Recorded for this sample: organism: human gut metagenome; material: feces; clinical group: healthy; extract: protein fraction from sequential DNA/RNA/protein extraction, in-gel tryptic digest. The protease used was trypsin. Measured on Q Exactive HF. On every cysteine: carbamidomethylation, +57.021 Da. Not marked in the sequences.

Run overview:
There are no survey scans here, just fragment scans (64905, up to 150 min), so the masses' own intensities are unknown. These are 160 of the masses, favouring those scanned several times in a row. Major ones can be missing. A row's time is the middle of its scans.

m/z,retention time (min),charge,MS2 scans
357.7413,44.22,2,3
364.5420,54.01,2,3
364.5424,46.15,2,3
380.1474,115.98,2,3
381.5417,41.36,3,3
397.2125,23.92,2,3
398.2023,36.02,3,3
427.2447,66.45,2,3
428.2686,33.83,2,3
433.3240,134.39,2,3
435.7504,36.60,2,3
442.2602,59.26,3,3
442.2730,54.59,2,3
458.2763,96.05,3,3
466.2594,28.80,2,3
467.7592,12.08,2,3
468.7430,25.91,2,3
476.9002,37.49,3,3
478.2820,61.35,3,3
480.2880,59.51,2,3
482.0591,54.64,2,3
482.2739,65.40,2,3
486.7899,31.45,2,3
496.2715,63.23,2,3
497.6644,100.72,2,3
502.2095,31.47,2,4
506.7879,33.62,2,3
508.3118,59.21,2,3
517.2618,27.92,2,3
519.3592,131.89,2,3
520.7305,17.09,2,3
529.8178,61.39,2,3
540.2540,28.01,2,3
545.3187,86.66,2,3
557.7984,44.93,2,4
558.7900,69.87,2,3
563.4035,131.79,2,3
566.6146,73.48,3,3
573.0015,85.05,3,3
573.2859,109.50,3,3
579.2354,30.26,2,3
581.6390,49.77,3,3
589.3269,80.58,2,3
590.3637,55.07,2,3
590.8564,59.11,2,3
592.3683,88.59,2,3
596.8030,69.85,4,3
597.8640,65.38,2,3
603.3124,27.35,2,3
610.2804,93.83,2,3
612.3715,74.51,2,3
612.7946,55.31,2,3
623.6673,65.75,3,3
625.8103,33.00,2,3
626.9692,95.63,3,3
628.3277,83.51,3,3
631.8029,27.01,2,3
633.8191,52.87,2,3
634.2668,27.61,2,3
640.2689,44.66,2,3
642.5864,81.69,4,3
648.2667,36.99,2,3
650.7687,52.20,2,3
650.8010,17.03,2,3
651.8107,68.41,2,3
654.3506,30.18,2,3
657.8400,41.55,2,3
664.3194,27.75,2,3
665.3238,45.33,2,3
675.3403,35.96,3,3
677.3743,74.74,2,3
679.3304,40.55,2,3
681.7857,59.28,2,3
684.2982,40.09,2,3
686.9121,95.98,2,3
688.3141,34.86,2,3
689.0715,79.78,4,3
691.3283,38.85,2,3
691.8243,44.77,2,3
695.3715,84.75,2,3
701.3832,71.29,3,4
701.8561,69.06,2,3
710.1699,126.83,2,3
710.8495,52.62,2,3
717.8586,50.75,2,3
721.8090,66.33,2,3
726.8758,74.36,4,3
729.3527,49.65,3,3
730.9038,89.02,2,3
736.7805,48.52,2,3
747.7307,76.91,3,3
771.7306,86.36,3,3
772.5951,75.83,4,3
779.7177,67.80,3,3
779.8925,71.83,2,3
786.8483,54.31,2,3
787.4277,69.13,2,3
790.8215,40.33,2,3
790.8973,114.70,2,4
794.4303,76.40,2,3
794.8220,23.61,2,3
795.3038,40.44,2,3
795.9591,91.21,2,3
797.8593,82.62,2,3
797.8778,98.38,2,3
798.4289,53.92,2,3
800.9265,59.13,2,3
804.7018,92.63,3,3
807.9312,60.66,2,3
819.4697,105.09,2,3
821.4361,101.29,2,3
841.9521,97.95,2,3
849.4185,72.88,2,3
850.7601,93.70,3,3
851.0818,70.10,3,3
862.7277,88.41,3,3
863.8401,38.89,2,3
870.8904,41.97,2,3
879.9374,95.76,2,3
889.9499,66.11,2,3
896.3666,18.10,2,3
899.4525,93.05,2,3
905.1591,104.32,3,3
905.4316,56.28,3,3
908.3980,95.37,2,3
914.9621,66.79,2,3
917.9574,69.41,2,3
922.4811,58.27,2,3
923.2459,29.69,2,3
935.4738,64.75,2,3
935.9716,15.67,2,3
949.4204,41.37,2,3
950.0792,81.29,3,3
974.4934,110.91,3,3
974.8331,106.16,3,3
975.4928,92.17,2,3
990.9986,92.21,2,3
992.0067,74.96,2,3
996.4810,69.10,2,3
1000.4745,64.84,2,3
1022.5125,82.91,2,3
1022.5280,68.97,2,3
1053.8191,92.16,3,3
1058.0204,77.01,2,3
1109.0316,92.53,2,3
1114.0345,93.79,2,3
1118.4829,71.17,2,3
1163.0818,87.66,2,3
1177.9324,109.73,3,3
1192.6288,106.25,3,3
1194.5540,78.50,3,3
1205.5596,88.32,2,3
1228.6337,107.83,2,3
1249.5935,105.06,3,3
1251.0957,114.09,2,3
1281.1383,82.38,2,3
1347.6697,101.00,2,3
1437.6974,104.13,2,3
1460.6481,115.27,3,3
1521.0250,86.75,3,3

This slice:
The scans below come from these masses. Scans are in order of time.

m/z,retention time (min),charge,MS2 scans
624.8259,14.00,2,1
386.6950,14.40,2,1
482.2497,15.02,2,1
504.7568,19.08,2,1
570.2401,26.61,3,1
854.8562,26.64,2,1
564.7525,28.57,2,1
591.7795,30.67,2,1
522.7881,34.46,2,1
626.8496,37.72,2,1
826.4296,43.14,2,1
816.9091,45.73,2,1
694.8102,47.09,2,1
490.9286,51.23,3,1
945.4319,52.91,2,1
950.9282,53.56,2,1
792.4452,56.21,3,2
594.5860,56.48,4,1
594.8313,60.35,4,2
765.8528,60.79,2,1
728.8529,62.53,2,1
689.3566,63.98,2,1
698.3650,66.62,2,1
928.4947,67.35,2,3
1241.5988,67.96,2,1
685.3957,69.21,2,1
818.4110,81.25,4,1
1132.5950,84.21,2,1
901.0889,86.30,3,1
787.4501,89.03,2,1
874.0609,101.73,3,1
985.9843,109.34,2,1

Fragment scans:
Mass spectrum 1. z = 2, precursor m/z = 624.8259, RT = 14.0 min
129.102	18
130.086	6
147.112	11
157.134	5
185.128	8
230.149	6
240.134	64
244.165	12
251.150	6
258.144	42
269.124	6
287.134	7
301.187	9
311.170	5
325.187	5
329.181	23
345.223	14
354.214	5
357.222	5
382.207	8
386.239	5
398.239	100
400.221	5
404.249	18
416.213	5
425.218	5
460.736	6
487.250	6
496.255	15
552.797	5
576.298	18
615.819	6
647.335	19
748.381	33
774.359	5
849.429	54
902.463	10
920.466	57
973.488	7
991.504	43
Peak assignments:
240.134  b3-H2O
920.466  y9
849.429  y8
991.504  y10
258.144  b3
748.381  y7
329.181  b4
647.335  y6
576.298  y5
129.102  y1-H2O
404.249  y3
496.255  y10++
147.112  y1
902.463  y9-H2O
301.187  a4
382.207  b5-H2O
185.128  internal-IA
973.488  b11
487.250  b11++
130.086  y1-NH3
615.819  precursor-H2O++
230.149  a3
460.736  y9++
311.170  b4-H2O
425.218  y8++
552.797  y11++
416.213  y8-H2O++
386.239  y3-H2O
157.134  internal-IA-CO
400.221  b5
Likeliest peptide: GSIAATTAGDKEK (confidence 99%)

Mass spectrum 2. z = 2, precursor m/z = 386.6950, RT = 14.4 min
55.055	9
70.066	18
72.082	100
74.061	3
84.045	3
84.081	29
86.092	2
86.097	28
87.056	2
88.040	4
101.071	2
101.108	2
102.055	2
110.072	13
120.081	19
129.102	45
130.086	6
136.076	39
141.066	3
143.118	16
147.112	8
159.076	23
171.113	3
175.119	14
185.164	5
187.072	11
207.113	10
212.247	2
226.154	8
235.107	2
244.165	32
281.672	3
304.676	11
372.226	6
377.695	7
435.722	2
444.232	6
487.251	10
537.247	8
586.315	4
Peak assignments:
72.082  imm. V
129.102  y1-H2O
244.165  y2
84.081  imm. K-NH3
159.076  a2
70.066  imm. P
143.118  internal-AV-CO
187.072  b2
487.251  y5
226.154  y2-H2O
147.112  y1
377.695  precursor-H2O++
372.226  y4
130.086  y1-NH3
88.040  a1
586.315  y6
171.113  internal-AV
101.108  imm. K
Likeliest peptide: DAVDGAPK (confidence 90%)

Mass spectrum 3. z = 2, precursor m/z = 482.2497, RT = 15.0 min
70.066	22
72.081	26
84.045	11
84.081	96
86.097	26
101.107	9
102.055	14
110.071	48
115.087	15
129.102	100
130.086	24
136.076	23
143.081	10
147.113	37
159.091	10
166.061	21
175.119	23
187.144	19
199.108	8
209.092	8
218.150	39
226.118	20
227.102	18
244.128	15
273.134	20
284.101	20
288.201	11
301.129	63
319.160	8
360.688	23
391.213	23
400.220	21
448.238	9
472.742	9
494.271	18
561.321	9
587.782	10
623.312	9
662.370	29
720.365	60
Peak assignments:
84.081  imm. K-NH3
720.365  y6
72.081  imm. V
136.076  imm. Y
175.119  y1
360.688  y6++
70.066  imm. P
226.118  b2-H2O
227.102  b2-NH3
494.271  y4
244.128  b2
102.055  imm. E
84.045  imm. E-H2O
623.312  y5
101.107  a1
Likeliest peptide: KDPEYVGR (confidence 99%)

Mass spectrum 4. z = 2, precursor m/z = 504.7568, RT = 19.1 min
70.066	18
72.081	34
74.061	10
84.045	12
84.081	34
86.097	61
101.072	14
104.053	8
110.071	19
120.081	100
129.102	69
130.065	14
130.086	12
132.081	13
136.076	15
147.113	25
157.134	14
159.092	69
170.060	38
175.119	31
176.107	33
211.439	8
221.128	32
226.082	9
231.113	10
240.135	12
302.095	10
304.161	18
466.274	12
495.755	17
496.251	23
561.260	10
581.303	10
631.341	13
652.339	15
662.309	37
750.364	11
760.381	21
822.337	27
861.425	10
Peak assignments:
120.081  imm. F
129.102  y1-H2O
72.081  imm. V
84.081  imm. K-NH3
221.128  a2
147.113  y1
760.381  y7
495.755  precursor-H2O++
101.072  imm. Q
631.341  y6
84.045  imm. E-H2O
130.086  y1-NH3
231.113  b2-H2O
861.425  y8
74.061  imm. T
Likeliest peptide: FTEEQGAVK (confidence 80%)

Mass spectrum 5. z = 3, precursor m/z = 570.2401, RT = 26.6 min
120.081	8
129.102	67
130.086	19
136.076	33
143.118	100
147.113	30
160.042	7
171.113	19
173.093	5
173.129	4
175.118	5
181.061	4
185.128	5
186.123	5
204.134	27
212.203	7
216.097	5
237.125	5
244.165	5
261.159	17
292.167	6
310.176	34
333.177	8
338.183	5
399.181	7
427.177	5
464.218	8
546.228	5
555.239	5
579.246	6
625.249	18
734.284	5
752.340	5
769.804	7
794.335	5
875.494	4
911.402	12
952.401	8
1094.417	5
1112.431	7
Peak assignments:
143.118  a2
129.102  y1-H2O
147.113  y1
204.134  y2
130.086  y1-NH3
171.113  b2
625.249  y11++
333.177  y3
464.218  y4
952.401  y9
1112.431  y10
769.804  y14++
579.246  y5
794.335  y7
734.284  y13++
185.128  internal-IA
216.097  internal-NT
427.177  internal-ASMH
1094.417  y10-H2O
186.123  y2-H2O
Likeliest peptide: GIASMHCSANTDMEGK (confidence 99%)

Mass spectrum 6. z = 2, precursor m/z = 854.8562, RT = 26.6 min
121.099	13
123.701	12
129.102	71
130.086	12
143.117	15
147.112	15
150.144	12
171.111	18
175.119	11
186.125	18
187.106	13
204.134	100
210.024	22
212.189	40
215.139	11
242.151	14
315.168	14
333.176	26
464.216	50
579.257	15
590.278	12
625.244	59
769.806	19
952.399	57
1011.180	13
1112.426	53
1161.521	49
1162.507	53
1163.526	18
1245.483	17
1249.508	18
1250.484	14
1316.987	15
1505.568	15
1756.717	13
Same neutral mass as scan 5, at another charge and at about the same time. Shared peaks include scan 5's y1, y2, y3, y4, y9, y10, y11++ and y14++.
Peak assignments:
204.134  y2
129.102  y1-H2O
625.244  y11++
952.399  y9
1112.426  y10
464.216  y4
333.176  y3
769.806  y14++
171.111  b2
186.125  y2-H2O
1249.508  y11
1245.483  b12
143.117  a2
147.112  y1
1505.568  b14
242.151  b3
315.168  y3-H2O
187.106  y2-NH3
130.086  y1-NH3
Likeliest peptide: GIASMHCSANTDMEGK (confidence 99%)

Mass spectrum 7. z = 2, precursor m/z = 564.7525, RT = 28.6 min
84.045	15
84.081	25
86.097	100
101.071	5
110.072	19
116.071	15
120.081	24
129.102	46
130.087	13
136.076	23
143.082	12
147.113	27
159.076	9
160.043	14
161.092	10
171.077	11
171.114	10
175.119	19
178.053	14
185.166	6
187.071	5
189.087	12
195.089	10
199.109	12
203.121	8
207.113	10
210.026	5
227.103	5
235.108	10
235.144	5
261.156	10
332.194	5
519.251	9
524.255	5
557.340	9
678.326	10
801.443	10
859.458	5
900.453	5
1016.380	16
Peak assignments:
129.102  y1-H2O
147.113  y1
84.081  imm. K-NH3
120.081  imm. F
130.087  y1-NH3
189.087  b2
171.077  b2-H2O
261.156  y2
161.092  a2
678.326  y6
332.194  y3
Likeliest peptide: STDFNMTANK (confidence 99%)

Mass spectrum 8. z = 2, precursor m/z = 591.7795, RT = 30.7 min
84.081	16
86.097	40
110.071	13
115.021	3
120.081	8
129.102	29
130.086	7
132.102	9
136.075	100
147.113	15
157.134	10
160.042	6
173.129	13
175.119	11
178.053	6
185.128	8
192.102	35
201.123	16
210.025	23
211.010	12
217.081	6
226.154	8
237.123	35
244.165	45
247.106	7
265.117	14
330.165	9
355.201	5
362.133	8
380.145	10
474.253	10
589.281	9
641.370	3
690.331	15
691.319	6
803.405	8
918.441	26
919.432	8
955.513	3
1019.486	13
Peak assignments:
136.075  imm. Y
244.165  y2
86.097  imm. L/I
237.123  a2
129.102  y1-H2O
918.441  y8
84.081  imm. K-NH3
147.113  y1
690.331  y6
265.117  b2
1019.486  y9
380.145  b3
474.253  y4
330.165  internal-TDL
589.281  y5
803.405  y7
362.133  b3-H2O
226.154  y2-H2O
130.086  y1-NH3
247.106  b2-H2O
217.081  internal-TD
355.201  y3-H2O
Likeliest peptide: YTDLTDTEPK (confidence 99%)

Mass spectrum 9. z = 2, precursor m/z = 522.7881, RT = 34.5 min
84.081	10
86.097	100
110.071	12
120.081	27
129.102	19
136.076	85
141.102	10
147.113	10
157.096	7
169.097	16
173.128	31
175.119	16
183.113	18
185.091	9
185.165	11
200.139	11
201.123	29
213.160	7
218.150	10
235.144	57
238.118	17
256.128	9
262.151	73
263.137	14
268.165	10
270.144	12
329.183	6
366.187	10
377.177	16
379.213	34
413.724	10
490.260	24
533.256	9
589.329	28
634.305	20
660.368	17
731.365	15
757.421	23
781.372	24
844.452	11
Peak assignments:
86.097  imm. L/I
262.151  y2
379.213  y7++
173.128  a2
201.123  b2
589.329  y5
490.260  y4
757.421  y7
183.113  b2-H2O
238.118  internal-SPA-H2O
660.368  y6
175.119  y1
377.177  y3
169.097  internal-PA
270.144  b3-H2O
185.165  internal-VI-CO
844.452  y8
413.724  y8-H2O++
268.165  internal-PAV
141.102  internal-PA-CO
185.091  internal-SP
256.128  internal-SPA
213.160  internal-VI
157.096  internal-SP-CO
Likeliest peptide: LSSPAVIN[Deamidated]SR (confidence 99%)

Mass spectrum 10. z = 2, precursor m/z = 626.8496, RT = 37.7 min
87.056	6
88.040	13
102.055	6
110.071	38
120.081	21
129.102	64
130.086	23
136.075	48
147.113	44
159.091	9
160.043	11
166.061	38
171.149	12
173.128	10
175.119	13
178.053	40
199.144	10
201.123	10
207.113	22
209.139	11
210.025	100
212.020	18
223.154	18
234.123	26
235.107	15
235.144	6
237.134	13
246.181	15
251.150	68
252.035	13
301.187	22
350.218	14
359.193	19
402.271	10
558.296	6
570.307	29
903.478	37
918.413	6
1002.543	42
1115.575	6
Peak assignments:
251.150  b2
129.102  y1-H2O
147.113  y1
1002.543  y10
110.071  imm. H
903.478  y9
570.307  y11++
130.086  y1-NH3
223.154  a2
246.181  y2
350.218  b3
88.040  imm. D
402.271  y4
102.055  imm. E
Likeliest peptide: IHVGDTVEGVVK (confidence 99%)

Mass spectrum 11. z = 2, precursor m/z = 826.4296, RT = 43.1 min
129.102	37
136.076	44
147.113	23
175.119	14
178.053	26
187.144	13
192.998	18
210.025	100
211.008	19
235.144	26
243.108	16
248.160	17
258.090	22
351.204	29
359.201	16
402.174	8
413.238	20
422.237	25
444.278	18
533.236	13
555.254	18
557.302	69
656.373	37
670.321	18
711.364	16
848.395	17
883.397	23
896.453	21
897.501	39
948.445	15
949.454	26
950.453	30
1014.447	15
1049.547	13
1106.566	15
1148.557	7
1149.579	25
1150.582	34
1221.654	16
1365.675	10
Peak assignments:
557.302  y5
897.501  y8
656.373  y6
883.397  b8
1221.654  y11-NH3
359.201  y3
243.108  b2
175.119  y1
Likeliest peptide: NQGNNNIQIVPTPSR (confidence 99%)

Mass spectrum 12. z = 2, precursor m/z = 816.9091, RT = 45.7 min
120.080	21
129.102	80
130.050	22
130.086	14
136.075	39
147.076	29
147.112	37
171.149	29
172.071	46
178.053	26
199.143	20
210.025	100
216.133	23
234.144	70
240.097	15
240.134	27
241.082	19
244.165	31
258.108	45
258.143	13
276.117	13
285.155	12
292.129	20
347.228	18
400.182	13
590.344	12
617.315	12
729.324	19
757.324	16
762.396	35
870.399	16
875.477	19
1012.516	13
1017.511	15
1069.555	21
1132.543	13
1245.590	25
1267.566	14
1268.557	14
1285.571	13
Peak assignments:
129.102  y1-H2O
147.112  y1
244.165  y2
240.134  b2-H2O
870.399  y8-H2O
130.086  y1-NH3
258.143  b2
1132.543  y10
Likeliest peptide: EKEIMLAQMAQDPK picked at isotope +1 (confidence 40%)

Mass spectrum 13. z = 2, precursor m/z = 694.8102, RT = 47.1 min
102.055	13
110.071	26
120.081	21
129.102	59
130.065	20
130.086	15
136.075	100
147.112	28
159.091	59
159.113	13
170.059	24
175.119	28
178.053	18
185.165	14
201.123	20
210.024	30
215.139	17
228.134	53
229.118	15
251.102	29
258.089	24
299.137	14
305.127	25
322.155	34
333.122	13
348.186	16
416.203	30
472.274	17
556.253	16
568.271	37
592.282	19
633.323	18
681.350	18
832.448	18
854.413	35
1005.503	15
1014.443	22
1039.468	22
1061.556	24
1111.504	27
Peak assignments:
136.075  imm. Y
129.102  y1-H2O
159.091  imm. W
568.271  y5
322.155  a2
147.112  y1
1039.468  y9
681.350  y6
348.186  y3
130.086  y1-NH3
102.055  imm. E
Likeliest peptide: WYDNEIGYSNK (confidence 99%)

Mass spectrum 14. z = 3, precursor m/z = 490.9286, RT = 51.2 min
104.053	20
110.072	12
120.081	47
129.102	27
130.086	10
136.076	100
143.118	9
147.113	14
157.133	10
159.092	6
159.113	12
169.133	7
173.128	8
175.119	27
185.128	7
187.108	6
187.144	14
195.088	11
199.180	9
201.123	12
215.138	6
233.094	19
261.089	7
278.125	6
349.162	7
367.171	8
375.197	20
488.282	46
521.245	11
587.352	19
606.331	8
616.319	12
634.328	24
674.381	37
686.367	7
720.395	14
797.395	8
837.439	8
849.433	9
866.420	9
Peak assignments:
136.076  imm. Y
488.282  y4
175.119  y1
375.197  y3
110.072  imm. H
195.088  b2
Likeliest peptide: GHVAPGLYSTLAER (confidence 35%)

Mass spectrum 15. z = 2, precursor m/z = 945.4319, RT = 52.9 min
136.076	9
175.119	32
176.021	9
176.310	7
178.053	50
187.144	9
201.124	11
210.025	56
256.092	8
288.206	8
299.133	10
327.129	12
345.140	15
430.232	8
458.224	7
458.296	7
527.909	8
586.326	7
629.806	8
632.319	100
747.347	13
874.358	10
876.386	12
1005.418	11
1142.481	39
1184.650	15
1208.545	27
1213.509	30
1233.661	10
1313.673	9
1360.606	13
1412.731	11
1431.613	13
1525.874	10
Peak assignments:
632.319  y6
1142.481  y10
175.119  y1
1213.509  y11
345.140  b4
1431.613  y13
747.347  y7
1360.606  y12
876.386  y8
327.129  b4-H2O
1005.418  y9
256.092  b3-H2O
430.232  a5
458.224  b5
Likeliest peptide: GDTAIAFAHEEDPMSAAR picked at isotope +1 (confidence 99%)

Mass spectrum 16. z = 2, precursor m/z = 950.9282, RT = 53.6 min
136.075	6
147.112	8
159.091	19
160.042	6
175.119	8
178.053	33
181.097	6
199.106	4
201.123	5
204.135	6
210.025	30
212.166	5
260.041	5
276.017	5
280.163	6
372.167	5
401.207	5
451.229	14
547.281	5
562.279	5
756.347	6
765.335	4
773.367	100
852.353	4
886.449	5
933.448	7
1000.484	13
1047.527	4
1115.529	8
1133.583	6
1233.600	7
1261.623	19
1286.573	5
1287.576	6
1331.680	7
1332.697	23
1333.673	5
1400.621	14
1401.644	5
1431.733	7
Peak assignments:
773.367  y6
159.091  imm. W
1400.621  y12
1000.484  y8
175.119  y1
1115.529  y9
756.347  y6-NH3
1287.576  y11 M+1
886.449  y7
1286.573  y11
372.167  b4
562.279  y4
Likeliest peptide: AGWGQNGNDNIPNSNWR picked at isotope +1 (confidence 98%)

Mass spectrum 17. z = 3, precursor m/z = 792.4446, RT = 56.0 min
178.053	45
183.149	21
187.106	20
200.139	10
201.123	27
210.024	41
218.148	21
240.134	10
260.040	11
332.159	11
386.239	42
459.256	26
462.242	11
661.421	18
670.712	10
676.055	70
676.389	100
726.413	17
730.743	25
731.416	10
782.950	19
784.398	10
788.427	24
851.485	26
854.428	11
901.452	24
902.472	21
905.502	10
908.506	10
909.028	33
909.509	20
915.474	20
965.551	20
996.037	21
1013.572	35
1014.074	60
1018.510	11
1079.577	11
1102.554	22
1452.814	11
Peak assignments:
676.389  y19+++ M+1
676.055  y19+++
1014.074  y19++ M+1
386.239  y4
1013.572  y19++
201.123  y2-NH3
851.485  y16++
218.148  y2
187.106  b2
782.950  y15++
726.413  y14++
332.159  b3-H2O
1079.577  b20++
462.242  internal-PINH
240.134  internal-APA
908.506  y17++
200.139  y2-H2O
Likeliest peptide: VSYPINHIQNIVRPISSAPAAK (confidence 90%)

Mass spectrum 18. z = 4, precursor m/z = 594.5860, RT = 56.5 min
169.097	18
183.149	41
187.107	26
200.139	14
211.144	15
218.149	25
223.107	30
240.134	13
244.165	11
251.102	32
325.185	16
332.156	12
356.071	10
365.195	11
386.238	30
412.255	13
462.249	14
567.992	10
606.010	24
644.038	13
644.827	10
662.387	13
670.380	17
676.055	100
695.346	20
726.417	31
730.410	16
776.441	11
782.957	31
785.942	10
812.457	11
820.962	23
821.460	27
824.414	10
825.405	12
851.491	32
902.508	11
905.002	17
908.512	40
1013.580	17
Same neutral mass as scan 17, in a different charge state. Shared peaks include that scan's y2, y4, y14++, y15++, y16++, y17++, y19++ and y19+++.
Peak assignments:
676.055  y19+++
183.149  internal-PI-CO
908.512  y17++
251.102  internal-SY
851.491  y16++
782.957  y15++
726.417  y14++
386.238  y4
223.107  internal-SY-CO
187.107  b2
218.149  y2
606.010  y17+++
169.097  b2-H2O
1013.580  y19++
730.410  y20+++
325.185  internal-PIN
211.144  internal-PI
200.139  y2-H2O
662.387  y13++
240.134  internal-APA
332.156  b3-H2O
365.195  internal-INH
567.992  y16+++
Likeliest peptide: VSYPINHIQNIVRPISSAPAAK (confidence 90%)

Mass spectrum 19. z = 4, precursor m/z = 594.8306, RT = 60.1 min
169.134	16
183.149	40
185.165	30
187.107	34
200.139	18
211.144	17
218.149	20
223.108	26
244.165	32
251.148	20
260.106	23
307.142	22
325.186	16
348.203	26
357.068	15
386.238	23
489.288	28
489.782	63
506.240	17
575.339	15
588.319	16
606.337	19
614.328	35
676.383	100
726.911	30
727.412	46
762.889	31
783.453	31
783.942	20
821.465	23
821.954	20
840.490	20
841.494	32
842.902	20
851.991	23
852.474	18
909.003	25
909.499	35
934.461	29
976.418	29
Peak assignments:
676.383  y19+++
727.412  y14++ M+1
909.499  y17++ M+1
187.107  b2
783.453  y15++
726.911  y14++
909.003  y17++
386.238  y4
218.149  y2
606.337  y17+++
200.139  y2-H2O
325.186  internal-PIN
Likeliest peptide: VSYPINHIENIVRPISSAPAAK (confidence 80%) or VSYPINHIQN[Deamidated]IVRPISSAPAAK (confidence 5%)

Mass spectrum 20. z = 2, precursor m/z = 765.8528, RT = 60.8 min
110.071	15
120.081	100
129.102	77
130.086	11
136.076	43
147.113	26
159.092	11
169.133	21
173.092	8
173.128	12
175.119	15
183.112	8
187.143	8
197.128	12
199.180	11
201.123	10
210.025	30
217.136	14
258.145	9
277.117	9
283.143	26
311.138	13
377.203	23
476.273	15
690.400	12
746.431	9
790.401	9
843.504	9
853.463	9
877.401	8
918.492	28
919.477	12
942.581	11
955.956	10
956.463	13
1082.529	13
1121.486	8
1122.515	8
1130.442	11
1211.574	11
Peak assignments:
120.081  imm. F
129.102  y1-H2O
136.076  imm. Y
147.113  y1
377.203  y3
476.273  y4
1082.529  y9
690.400  y6
130.086  y1-NH3
1211.574  y10
258.145  y2-H2O
853.463  y7
Likeliest peptide: DGFEDNYTIVTEK (confidence 99%)

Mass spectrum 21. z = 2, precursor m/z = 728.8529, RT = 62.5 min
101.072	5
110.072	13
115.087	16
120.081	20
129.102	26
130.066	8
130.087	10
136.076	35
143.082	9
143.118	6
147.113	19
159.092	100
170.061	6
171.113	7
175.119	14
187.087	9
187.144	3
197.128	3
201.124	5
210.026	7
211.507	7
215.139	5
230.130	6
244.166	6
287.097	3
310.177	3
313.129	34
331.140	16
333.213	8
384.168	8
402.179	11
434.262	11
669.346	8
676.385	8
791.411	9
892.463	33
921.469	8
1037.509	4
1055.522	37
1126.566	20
Peak assignments:
159.092  imm. W
1055.522  y9
136.076  imm. Y
313.129  b3-H2O
892.463  y8
129.102  y1-H2O
1126.566  y10
147.113  y1
331.140  b3
434.262  y4
402.179  b4
130.087  y1-NH3
791.411  y7
676.385  y6
384.168  b4-H2O
333.213  y3
215.139  internal-LT
1037.509  y9-H2O
197.128  internal-LT-H2O
187.144  internal-LT-CO
Likeliest peptide: GSWAYTDELTSVK (confidence 99%)

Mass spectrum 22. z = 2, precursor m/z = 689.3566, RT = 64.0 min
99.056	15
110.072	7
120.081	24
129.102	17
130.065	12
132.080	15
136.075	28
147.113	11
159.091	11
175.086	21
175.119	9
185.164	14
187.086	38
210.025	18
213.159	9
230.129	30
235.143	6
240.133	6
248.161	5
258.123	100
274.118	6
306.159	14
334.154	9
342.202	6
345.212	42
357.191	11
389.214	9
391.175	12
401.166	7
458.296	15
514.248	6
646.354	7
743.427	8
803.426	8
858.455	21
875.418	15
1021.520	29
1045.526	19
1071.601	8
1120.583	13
Peak assignments:
258.123  b2
345.212  y3
230.129  a2
1021.520  y9
136.075  imm. Y
858.455  y8
129.102  y1-H2O
458.296  y4
185.164  internal-VL-CO
1120.583  y10
159.091  imm. W
357.191  b3
147.113  y1
213.159  internal-VL
743.427  y7
401.166  internal-N[Deamidated]GEV
342.202  internal-EVL
248.161  y2
Likeliest peptide: AWVYN[Deamidated]GEVLPTK (confidence 99%)

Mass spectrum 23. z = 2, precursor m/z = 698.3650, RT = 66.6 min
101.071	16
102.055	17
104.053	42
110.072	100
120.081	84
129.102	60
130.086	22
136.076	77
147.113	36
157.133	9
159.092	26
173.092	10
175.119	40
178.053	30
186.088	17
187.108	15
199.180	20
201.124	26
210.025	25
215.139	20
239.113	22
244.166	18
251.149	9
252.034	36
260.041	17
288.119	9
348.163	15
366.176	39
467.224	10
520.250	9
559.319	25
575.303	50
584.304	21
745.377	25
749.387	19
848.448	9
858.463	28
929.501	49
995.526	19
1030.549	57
Peak assignments:
110.072  imm. H
1030.549  y10
575.303  y11-H2O++
929.501  y9
175.119  y1
366.176  b3
858.463  y8
201.124  a2
745.377  y7
559.319  y5
239.113  internal-HT
584.304  y11++
102.055  imm. E
348.163  b3-H2O
467.224  b4
173.092  internal-TA
251.149  internal-IH
520.250  b5-H2O
Likeliest peptide: DIHTAIADIEAAR (confidence 99%)

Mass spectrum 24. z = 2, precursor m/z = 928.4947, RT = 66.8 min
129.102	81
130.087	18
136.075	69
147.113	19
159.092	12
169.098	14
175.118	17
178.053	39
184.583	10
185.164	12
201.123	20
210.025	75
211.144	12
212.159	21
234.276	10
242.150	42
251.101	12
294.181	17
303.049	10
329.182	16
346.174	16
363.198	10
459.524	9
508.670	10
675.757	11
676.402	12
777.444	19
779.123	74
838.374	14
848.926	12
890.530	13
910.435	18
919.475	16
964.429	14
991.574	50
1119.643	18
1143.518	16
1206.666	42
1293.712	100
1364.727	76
Peak assignments:
1293.712  y12
1364.727  y13
136.075  imm. Y
991.574  y9
1206.666  y11
242.150  internal-LQ
201.123  internal-SL
777.444  y7
1119.643  y10
175.118  y1
919.475  precursor-H2O++
329.182  internal-SLQ
346.174  b3-H2O
890.530  y8
251.101  b2
676.402  y6
363.198  y3
Likeliest peptide: YSLQASSQTLTLTVTSR (confidence 99%)

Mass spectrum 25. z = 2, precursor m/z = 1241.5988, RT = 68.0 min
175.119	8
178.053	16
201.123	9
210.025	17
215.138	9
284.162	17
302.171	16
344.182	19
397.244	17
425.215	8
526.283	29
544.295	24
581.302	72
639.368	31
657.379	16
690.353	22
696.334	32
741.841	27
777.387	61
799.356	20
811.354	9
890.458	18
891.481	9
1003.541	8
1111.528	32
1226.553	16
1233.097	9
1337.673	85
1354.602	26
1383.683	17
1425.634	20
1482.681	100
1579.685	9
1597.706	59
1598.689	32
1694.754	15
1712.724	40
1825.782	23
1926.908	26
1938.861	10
Peak assignments:
1482.681  y15
581.302  y5
1597.706  y16
1712.724  y17
1111.528  y10
696.334  y6
639.368  b6-H2O
526.283  b5-H2O
741.841  y15++
1354.602  y13
544.295  b5
1425.634  y14
799.356  y16++
344.182  internal-TLE
397.244  b4-H2O
284.162  b3-H2O
302.171  b3
657.379  b6
1226.553  y11
811.354  y7
215.138  internal-TL
201.123  b2
1579.685  y16-H2O
1233.097  precursor-NH3++
175.119  y1
425.215  y3
Likeliest peptide: TVTLELLDN[Deamidated]GAGADATKDDGVYSR (confidence 90%)

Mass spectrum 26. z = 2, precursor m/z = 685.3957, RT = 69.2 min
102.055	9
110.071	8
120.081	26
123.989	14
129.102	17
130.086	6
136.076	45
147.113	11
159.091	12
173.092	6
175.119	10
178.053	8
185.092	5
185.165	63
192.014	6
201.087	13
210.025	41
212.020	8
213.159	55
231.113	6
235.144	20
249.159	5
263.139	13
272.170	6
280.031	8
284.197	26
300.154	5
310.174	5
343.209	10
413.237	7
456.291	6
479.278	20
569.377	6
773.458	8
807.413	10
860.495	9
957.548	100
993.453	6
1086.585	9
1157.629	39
Peak assignments:
957.548  y9
185.165  a2
213.159  b2
1157.629  y11
120.081  imm. F
284.197  b3
479.278  y9++
201.087  internal-AE
343.209  y3
175.119  y1
102.055  imm. E
860.495  y8
1086.585  y10
773.458  y7
413.237  b4
272.170  y2
569.377  y5
456.291  y4
173.092  internal-AE-CO
185.092  internal-PS
Likeliest peptide: VIAEPSGFLIAPR (confidence 99%)

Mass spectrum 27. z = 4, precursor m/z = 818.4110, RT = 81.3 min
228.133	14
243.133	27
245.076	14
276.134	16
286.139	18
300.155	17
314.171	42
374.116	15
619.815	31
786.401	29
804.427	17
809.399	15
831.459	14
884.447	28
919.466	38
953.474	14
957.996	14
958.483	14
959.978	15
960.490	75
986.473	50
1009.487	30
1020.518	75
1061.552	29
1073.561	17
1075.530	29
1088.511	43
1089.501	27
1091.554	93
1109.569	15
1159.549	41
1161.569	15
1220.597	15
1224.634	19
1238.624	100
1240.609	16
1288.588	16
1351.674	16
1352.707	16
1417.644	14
Peak assignments:
1238.624  y11
1091.554  y10
1020.518  y9
314.171  b3
919.466  y8
619.815  y11++
374.116  internal-DEE
Likeliest peptide: ALEAGEEVEKLNYVDEEIFATDDTVDKVK picked at isotope +1 (confidence 55%)

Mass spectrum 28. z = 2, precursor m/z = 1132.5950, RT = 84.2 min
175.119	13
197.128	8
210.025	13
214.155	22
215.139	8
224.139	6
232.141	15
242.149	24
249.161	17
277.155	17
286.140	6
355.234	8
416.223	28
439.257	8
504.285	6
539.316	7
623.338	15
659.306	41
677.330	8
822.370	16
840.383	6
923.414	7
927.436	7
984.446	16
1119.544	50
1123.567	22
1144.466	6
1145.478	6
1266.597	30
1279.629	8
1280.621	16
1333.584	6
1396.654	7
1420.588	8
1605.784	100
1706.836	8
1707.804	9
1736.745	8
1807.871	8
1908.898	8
Peak assignments:
1605.784  y14
1119.544  y10
659.306  y6
1266.597  y11
242.149  b2
1123.567  precursor-NH3++
214.155  a2
822.370  y7
232.141  y2
175.119  y1
215.139  internal-LT
439.257  b4-NH3
1706.836  y15
1908.898  y17
355.234  b3
1807.871  y16
197.128  internal-PV
923.414  y8
539.316  b5-H2O
224.139  b2-H2O
Likeliest peptide: QILTTTPIEFPVTYPSQDGR picked at isotope +1 (confidence 99%)

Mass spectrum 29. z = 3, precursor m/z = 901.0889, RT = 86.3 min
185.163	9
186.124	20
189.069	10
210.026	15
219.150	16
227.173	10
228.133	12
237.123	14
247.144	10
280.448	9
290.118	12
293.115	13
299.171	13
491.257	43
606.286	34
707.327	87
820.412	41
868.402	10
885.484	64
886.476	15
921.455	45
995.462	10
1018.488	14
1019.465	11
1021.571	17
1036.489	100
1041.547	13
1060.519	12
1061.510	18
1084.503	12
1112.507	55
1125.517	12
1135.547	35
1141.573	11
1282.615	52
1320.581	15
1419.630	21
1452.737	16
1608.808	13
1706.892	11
Peak assignments:
1036.489  y9
707.327  y6
1282.615  y11
921.455  y8
491.257  y4
820.412  y7
1135.547  y10
606.286  y5
1419.630  b14
1452.737  y13
219.150  internal-VF-CO
1320.581  b13
237.123  y4-H2O++
1018.488  y9-H2O
1608.808  y15
228.133  internal-GVA
290.118  b3
1060.519  y20++
1019.465  y9-NH3
189.069  b2
247.144  internal-VF
Likeliest peptide: GMTYEGYGPHGVAVFVDTLTDNTTR (confidence 99%)

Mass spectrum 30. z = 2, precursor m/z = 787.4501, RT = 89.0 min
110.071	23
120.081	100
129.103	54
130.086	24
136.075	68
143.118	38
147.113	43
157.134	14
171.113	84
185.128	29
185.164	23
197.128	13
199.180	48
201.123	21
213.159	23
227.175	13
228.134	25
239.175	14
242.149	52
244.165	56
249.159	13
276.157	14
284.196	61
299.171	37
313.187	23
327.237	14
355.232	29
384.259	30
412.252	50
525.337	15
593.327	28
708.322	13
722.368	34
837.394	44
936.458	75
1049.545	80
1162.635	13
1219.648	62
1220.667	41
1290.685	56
Peak assignments:
120.081  imm. F
171.113  b2
1049.545  y9
936.458  y8
1219.648  y11
284.196  b3
1290.685  y12
129.103  y1-H2O
242.149  internal-IAG
412.252  b5
199.180  internal-IL-CO
837.394  y7
147.113  y1
143.118  a2
722.368  y6
384.259  a5
355.232  b4
185.128  internal-AI
593.327  y5
130.086  y1-NH3
185.164  internal-LV-CO
313.187  internal-AIAG
213.159  internal-LV
525.337  b6
276.157  y2
327.237  a4
157.134  internal-AI-CO
1162.635  y10
227.175  internal-IL
Likeliest peptide: VAIAGILVDEGFIEK (confidence 90%)

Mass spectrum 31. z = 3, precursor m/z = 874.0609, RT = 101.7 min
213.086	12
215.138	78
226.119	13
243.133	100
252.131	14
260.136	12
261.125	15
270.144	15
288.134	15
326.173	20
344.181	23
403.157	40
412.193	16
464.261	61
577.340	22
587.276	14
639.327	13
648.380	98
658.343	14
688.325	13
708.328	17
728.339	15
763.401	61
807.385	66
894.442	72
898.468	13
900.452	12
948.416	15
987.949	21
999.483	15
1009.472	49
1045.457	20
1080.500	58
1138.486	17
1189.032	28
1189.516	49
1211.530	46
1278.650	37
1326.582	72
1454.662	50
Peak assignments:
243.133  b2
648.380  y6
215.138  a2
894.442  y8
1326.582  y12
464.261  y4
763.401  y7
1080.500  y10
1454.662  y13
1009.472  y9
1211.530  y11
403.157  internal-TWD
1189.032  y20++
344.181  b3
577.340  y5
987.949  y17++
326.173  b3-H2O
1045.457  y18++
1138.486  y19++
288.134  internal-TW
260.136  internal-TW-CO
Likeliest peptide: IETWDYEDLKDMADMDAIAAFR picked at isotope +1 (confidence 99%)

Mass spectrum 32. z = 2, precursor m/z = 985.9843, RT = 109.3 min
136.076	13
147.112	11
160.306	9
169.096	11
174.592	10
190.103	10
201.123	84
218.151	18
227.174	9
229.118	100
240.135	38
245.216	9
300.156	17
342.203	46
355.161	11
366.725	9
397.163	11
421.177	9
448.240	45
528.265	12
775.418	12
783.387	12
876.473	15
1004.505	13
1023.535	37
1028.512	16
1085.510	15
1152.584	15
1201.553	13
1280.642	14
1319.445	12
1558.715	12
Peak assignments:
229.118  b2
201.123  a2
342.203  b3
448.240  y4
1023.535  y9
218.151  y2
300.156  internal-LAD
1152.584  y10
876.473  y8
1280.642  y11
136.076  imm. Y
1558.715  y13
775.418  y7
528.265  b5
147.112  y1
227.174  internal-LL
Likeliest peptide: DLLADYQEFTDLVTEAK (confidence 99%)

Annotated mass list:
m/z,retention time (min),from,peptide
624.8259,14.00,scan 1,GSIAATTAGDKEK
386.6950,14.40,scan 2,DAVDGAPK
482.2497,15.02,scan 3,KDPEYVGR
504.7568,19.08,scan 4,FTEEQGAVK (uncertain)
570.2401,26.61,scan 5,GIASMHCSANTDMEGK
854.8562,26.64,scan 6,GIASMHCSANTDMEGK
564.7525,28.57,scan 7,STDFNMTANK
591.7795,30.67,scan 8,YTDLTDTEPK
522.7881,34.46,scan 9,LSSPAVIN[Deamidated]SR
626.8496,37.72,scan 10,IHVGDTVEGVVK
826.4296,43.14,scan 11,NQGNNNIQIVPTPSR
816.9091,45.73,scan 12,EKEIMLAQMAQDPK picked at isotope +1 (only a guess)
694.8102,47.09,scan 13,WYDNEIGYSNK
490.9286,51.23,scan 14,GHVAPGLYSTLAER (only a guess)
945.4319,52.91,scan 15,GDTAIAFAHEEDPMSAAR picked at isotope +1
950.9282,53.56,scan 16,AGWGQNGNDNIPNSNWR picked at isotope +1
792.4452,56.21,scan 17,VSYPINHIQNIVRPISSAPAAK
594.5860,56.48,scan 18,VSYPINHIQNIVRPISSAPAAK
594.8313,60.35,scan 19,VSYPINHIENIVRPISSAPAAK (uncertain)
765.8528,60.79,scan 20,DGFEDNYTIVTEK
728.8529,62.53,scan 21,GSWAYTDELTSVK
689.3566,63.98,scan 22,AWVYN[Deamidated]GEVLPTK
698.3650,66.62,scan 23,DIHTAIADIEAAR
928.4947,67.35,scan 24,YSLQASSQTLTLTVTSR
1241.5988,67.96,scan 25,TVTLELLDN[Deamidated]GAGADATKDDGVYSR
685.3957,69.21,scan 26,VIAEPSGFLIAPR
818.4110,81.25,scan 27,ALEAGEEVEKLNYVDEEIFATDDTVDKVK picked at isotope +1 (uncertain)
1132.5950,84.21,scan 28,QILTTTPIEFPVTYPSQDGR picked at isotope +1
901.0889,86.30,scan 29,GMTYEGYGPHGVAVFVDTLTDNTTR
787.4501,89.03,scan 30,VAIAGILVDEGFIEK
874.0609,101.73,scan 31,IETWDYEDLKDMADMDAIAAFR picked at isotope +1
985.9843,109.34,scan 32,DLLADYQEFTDLVTEAK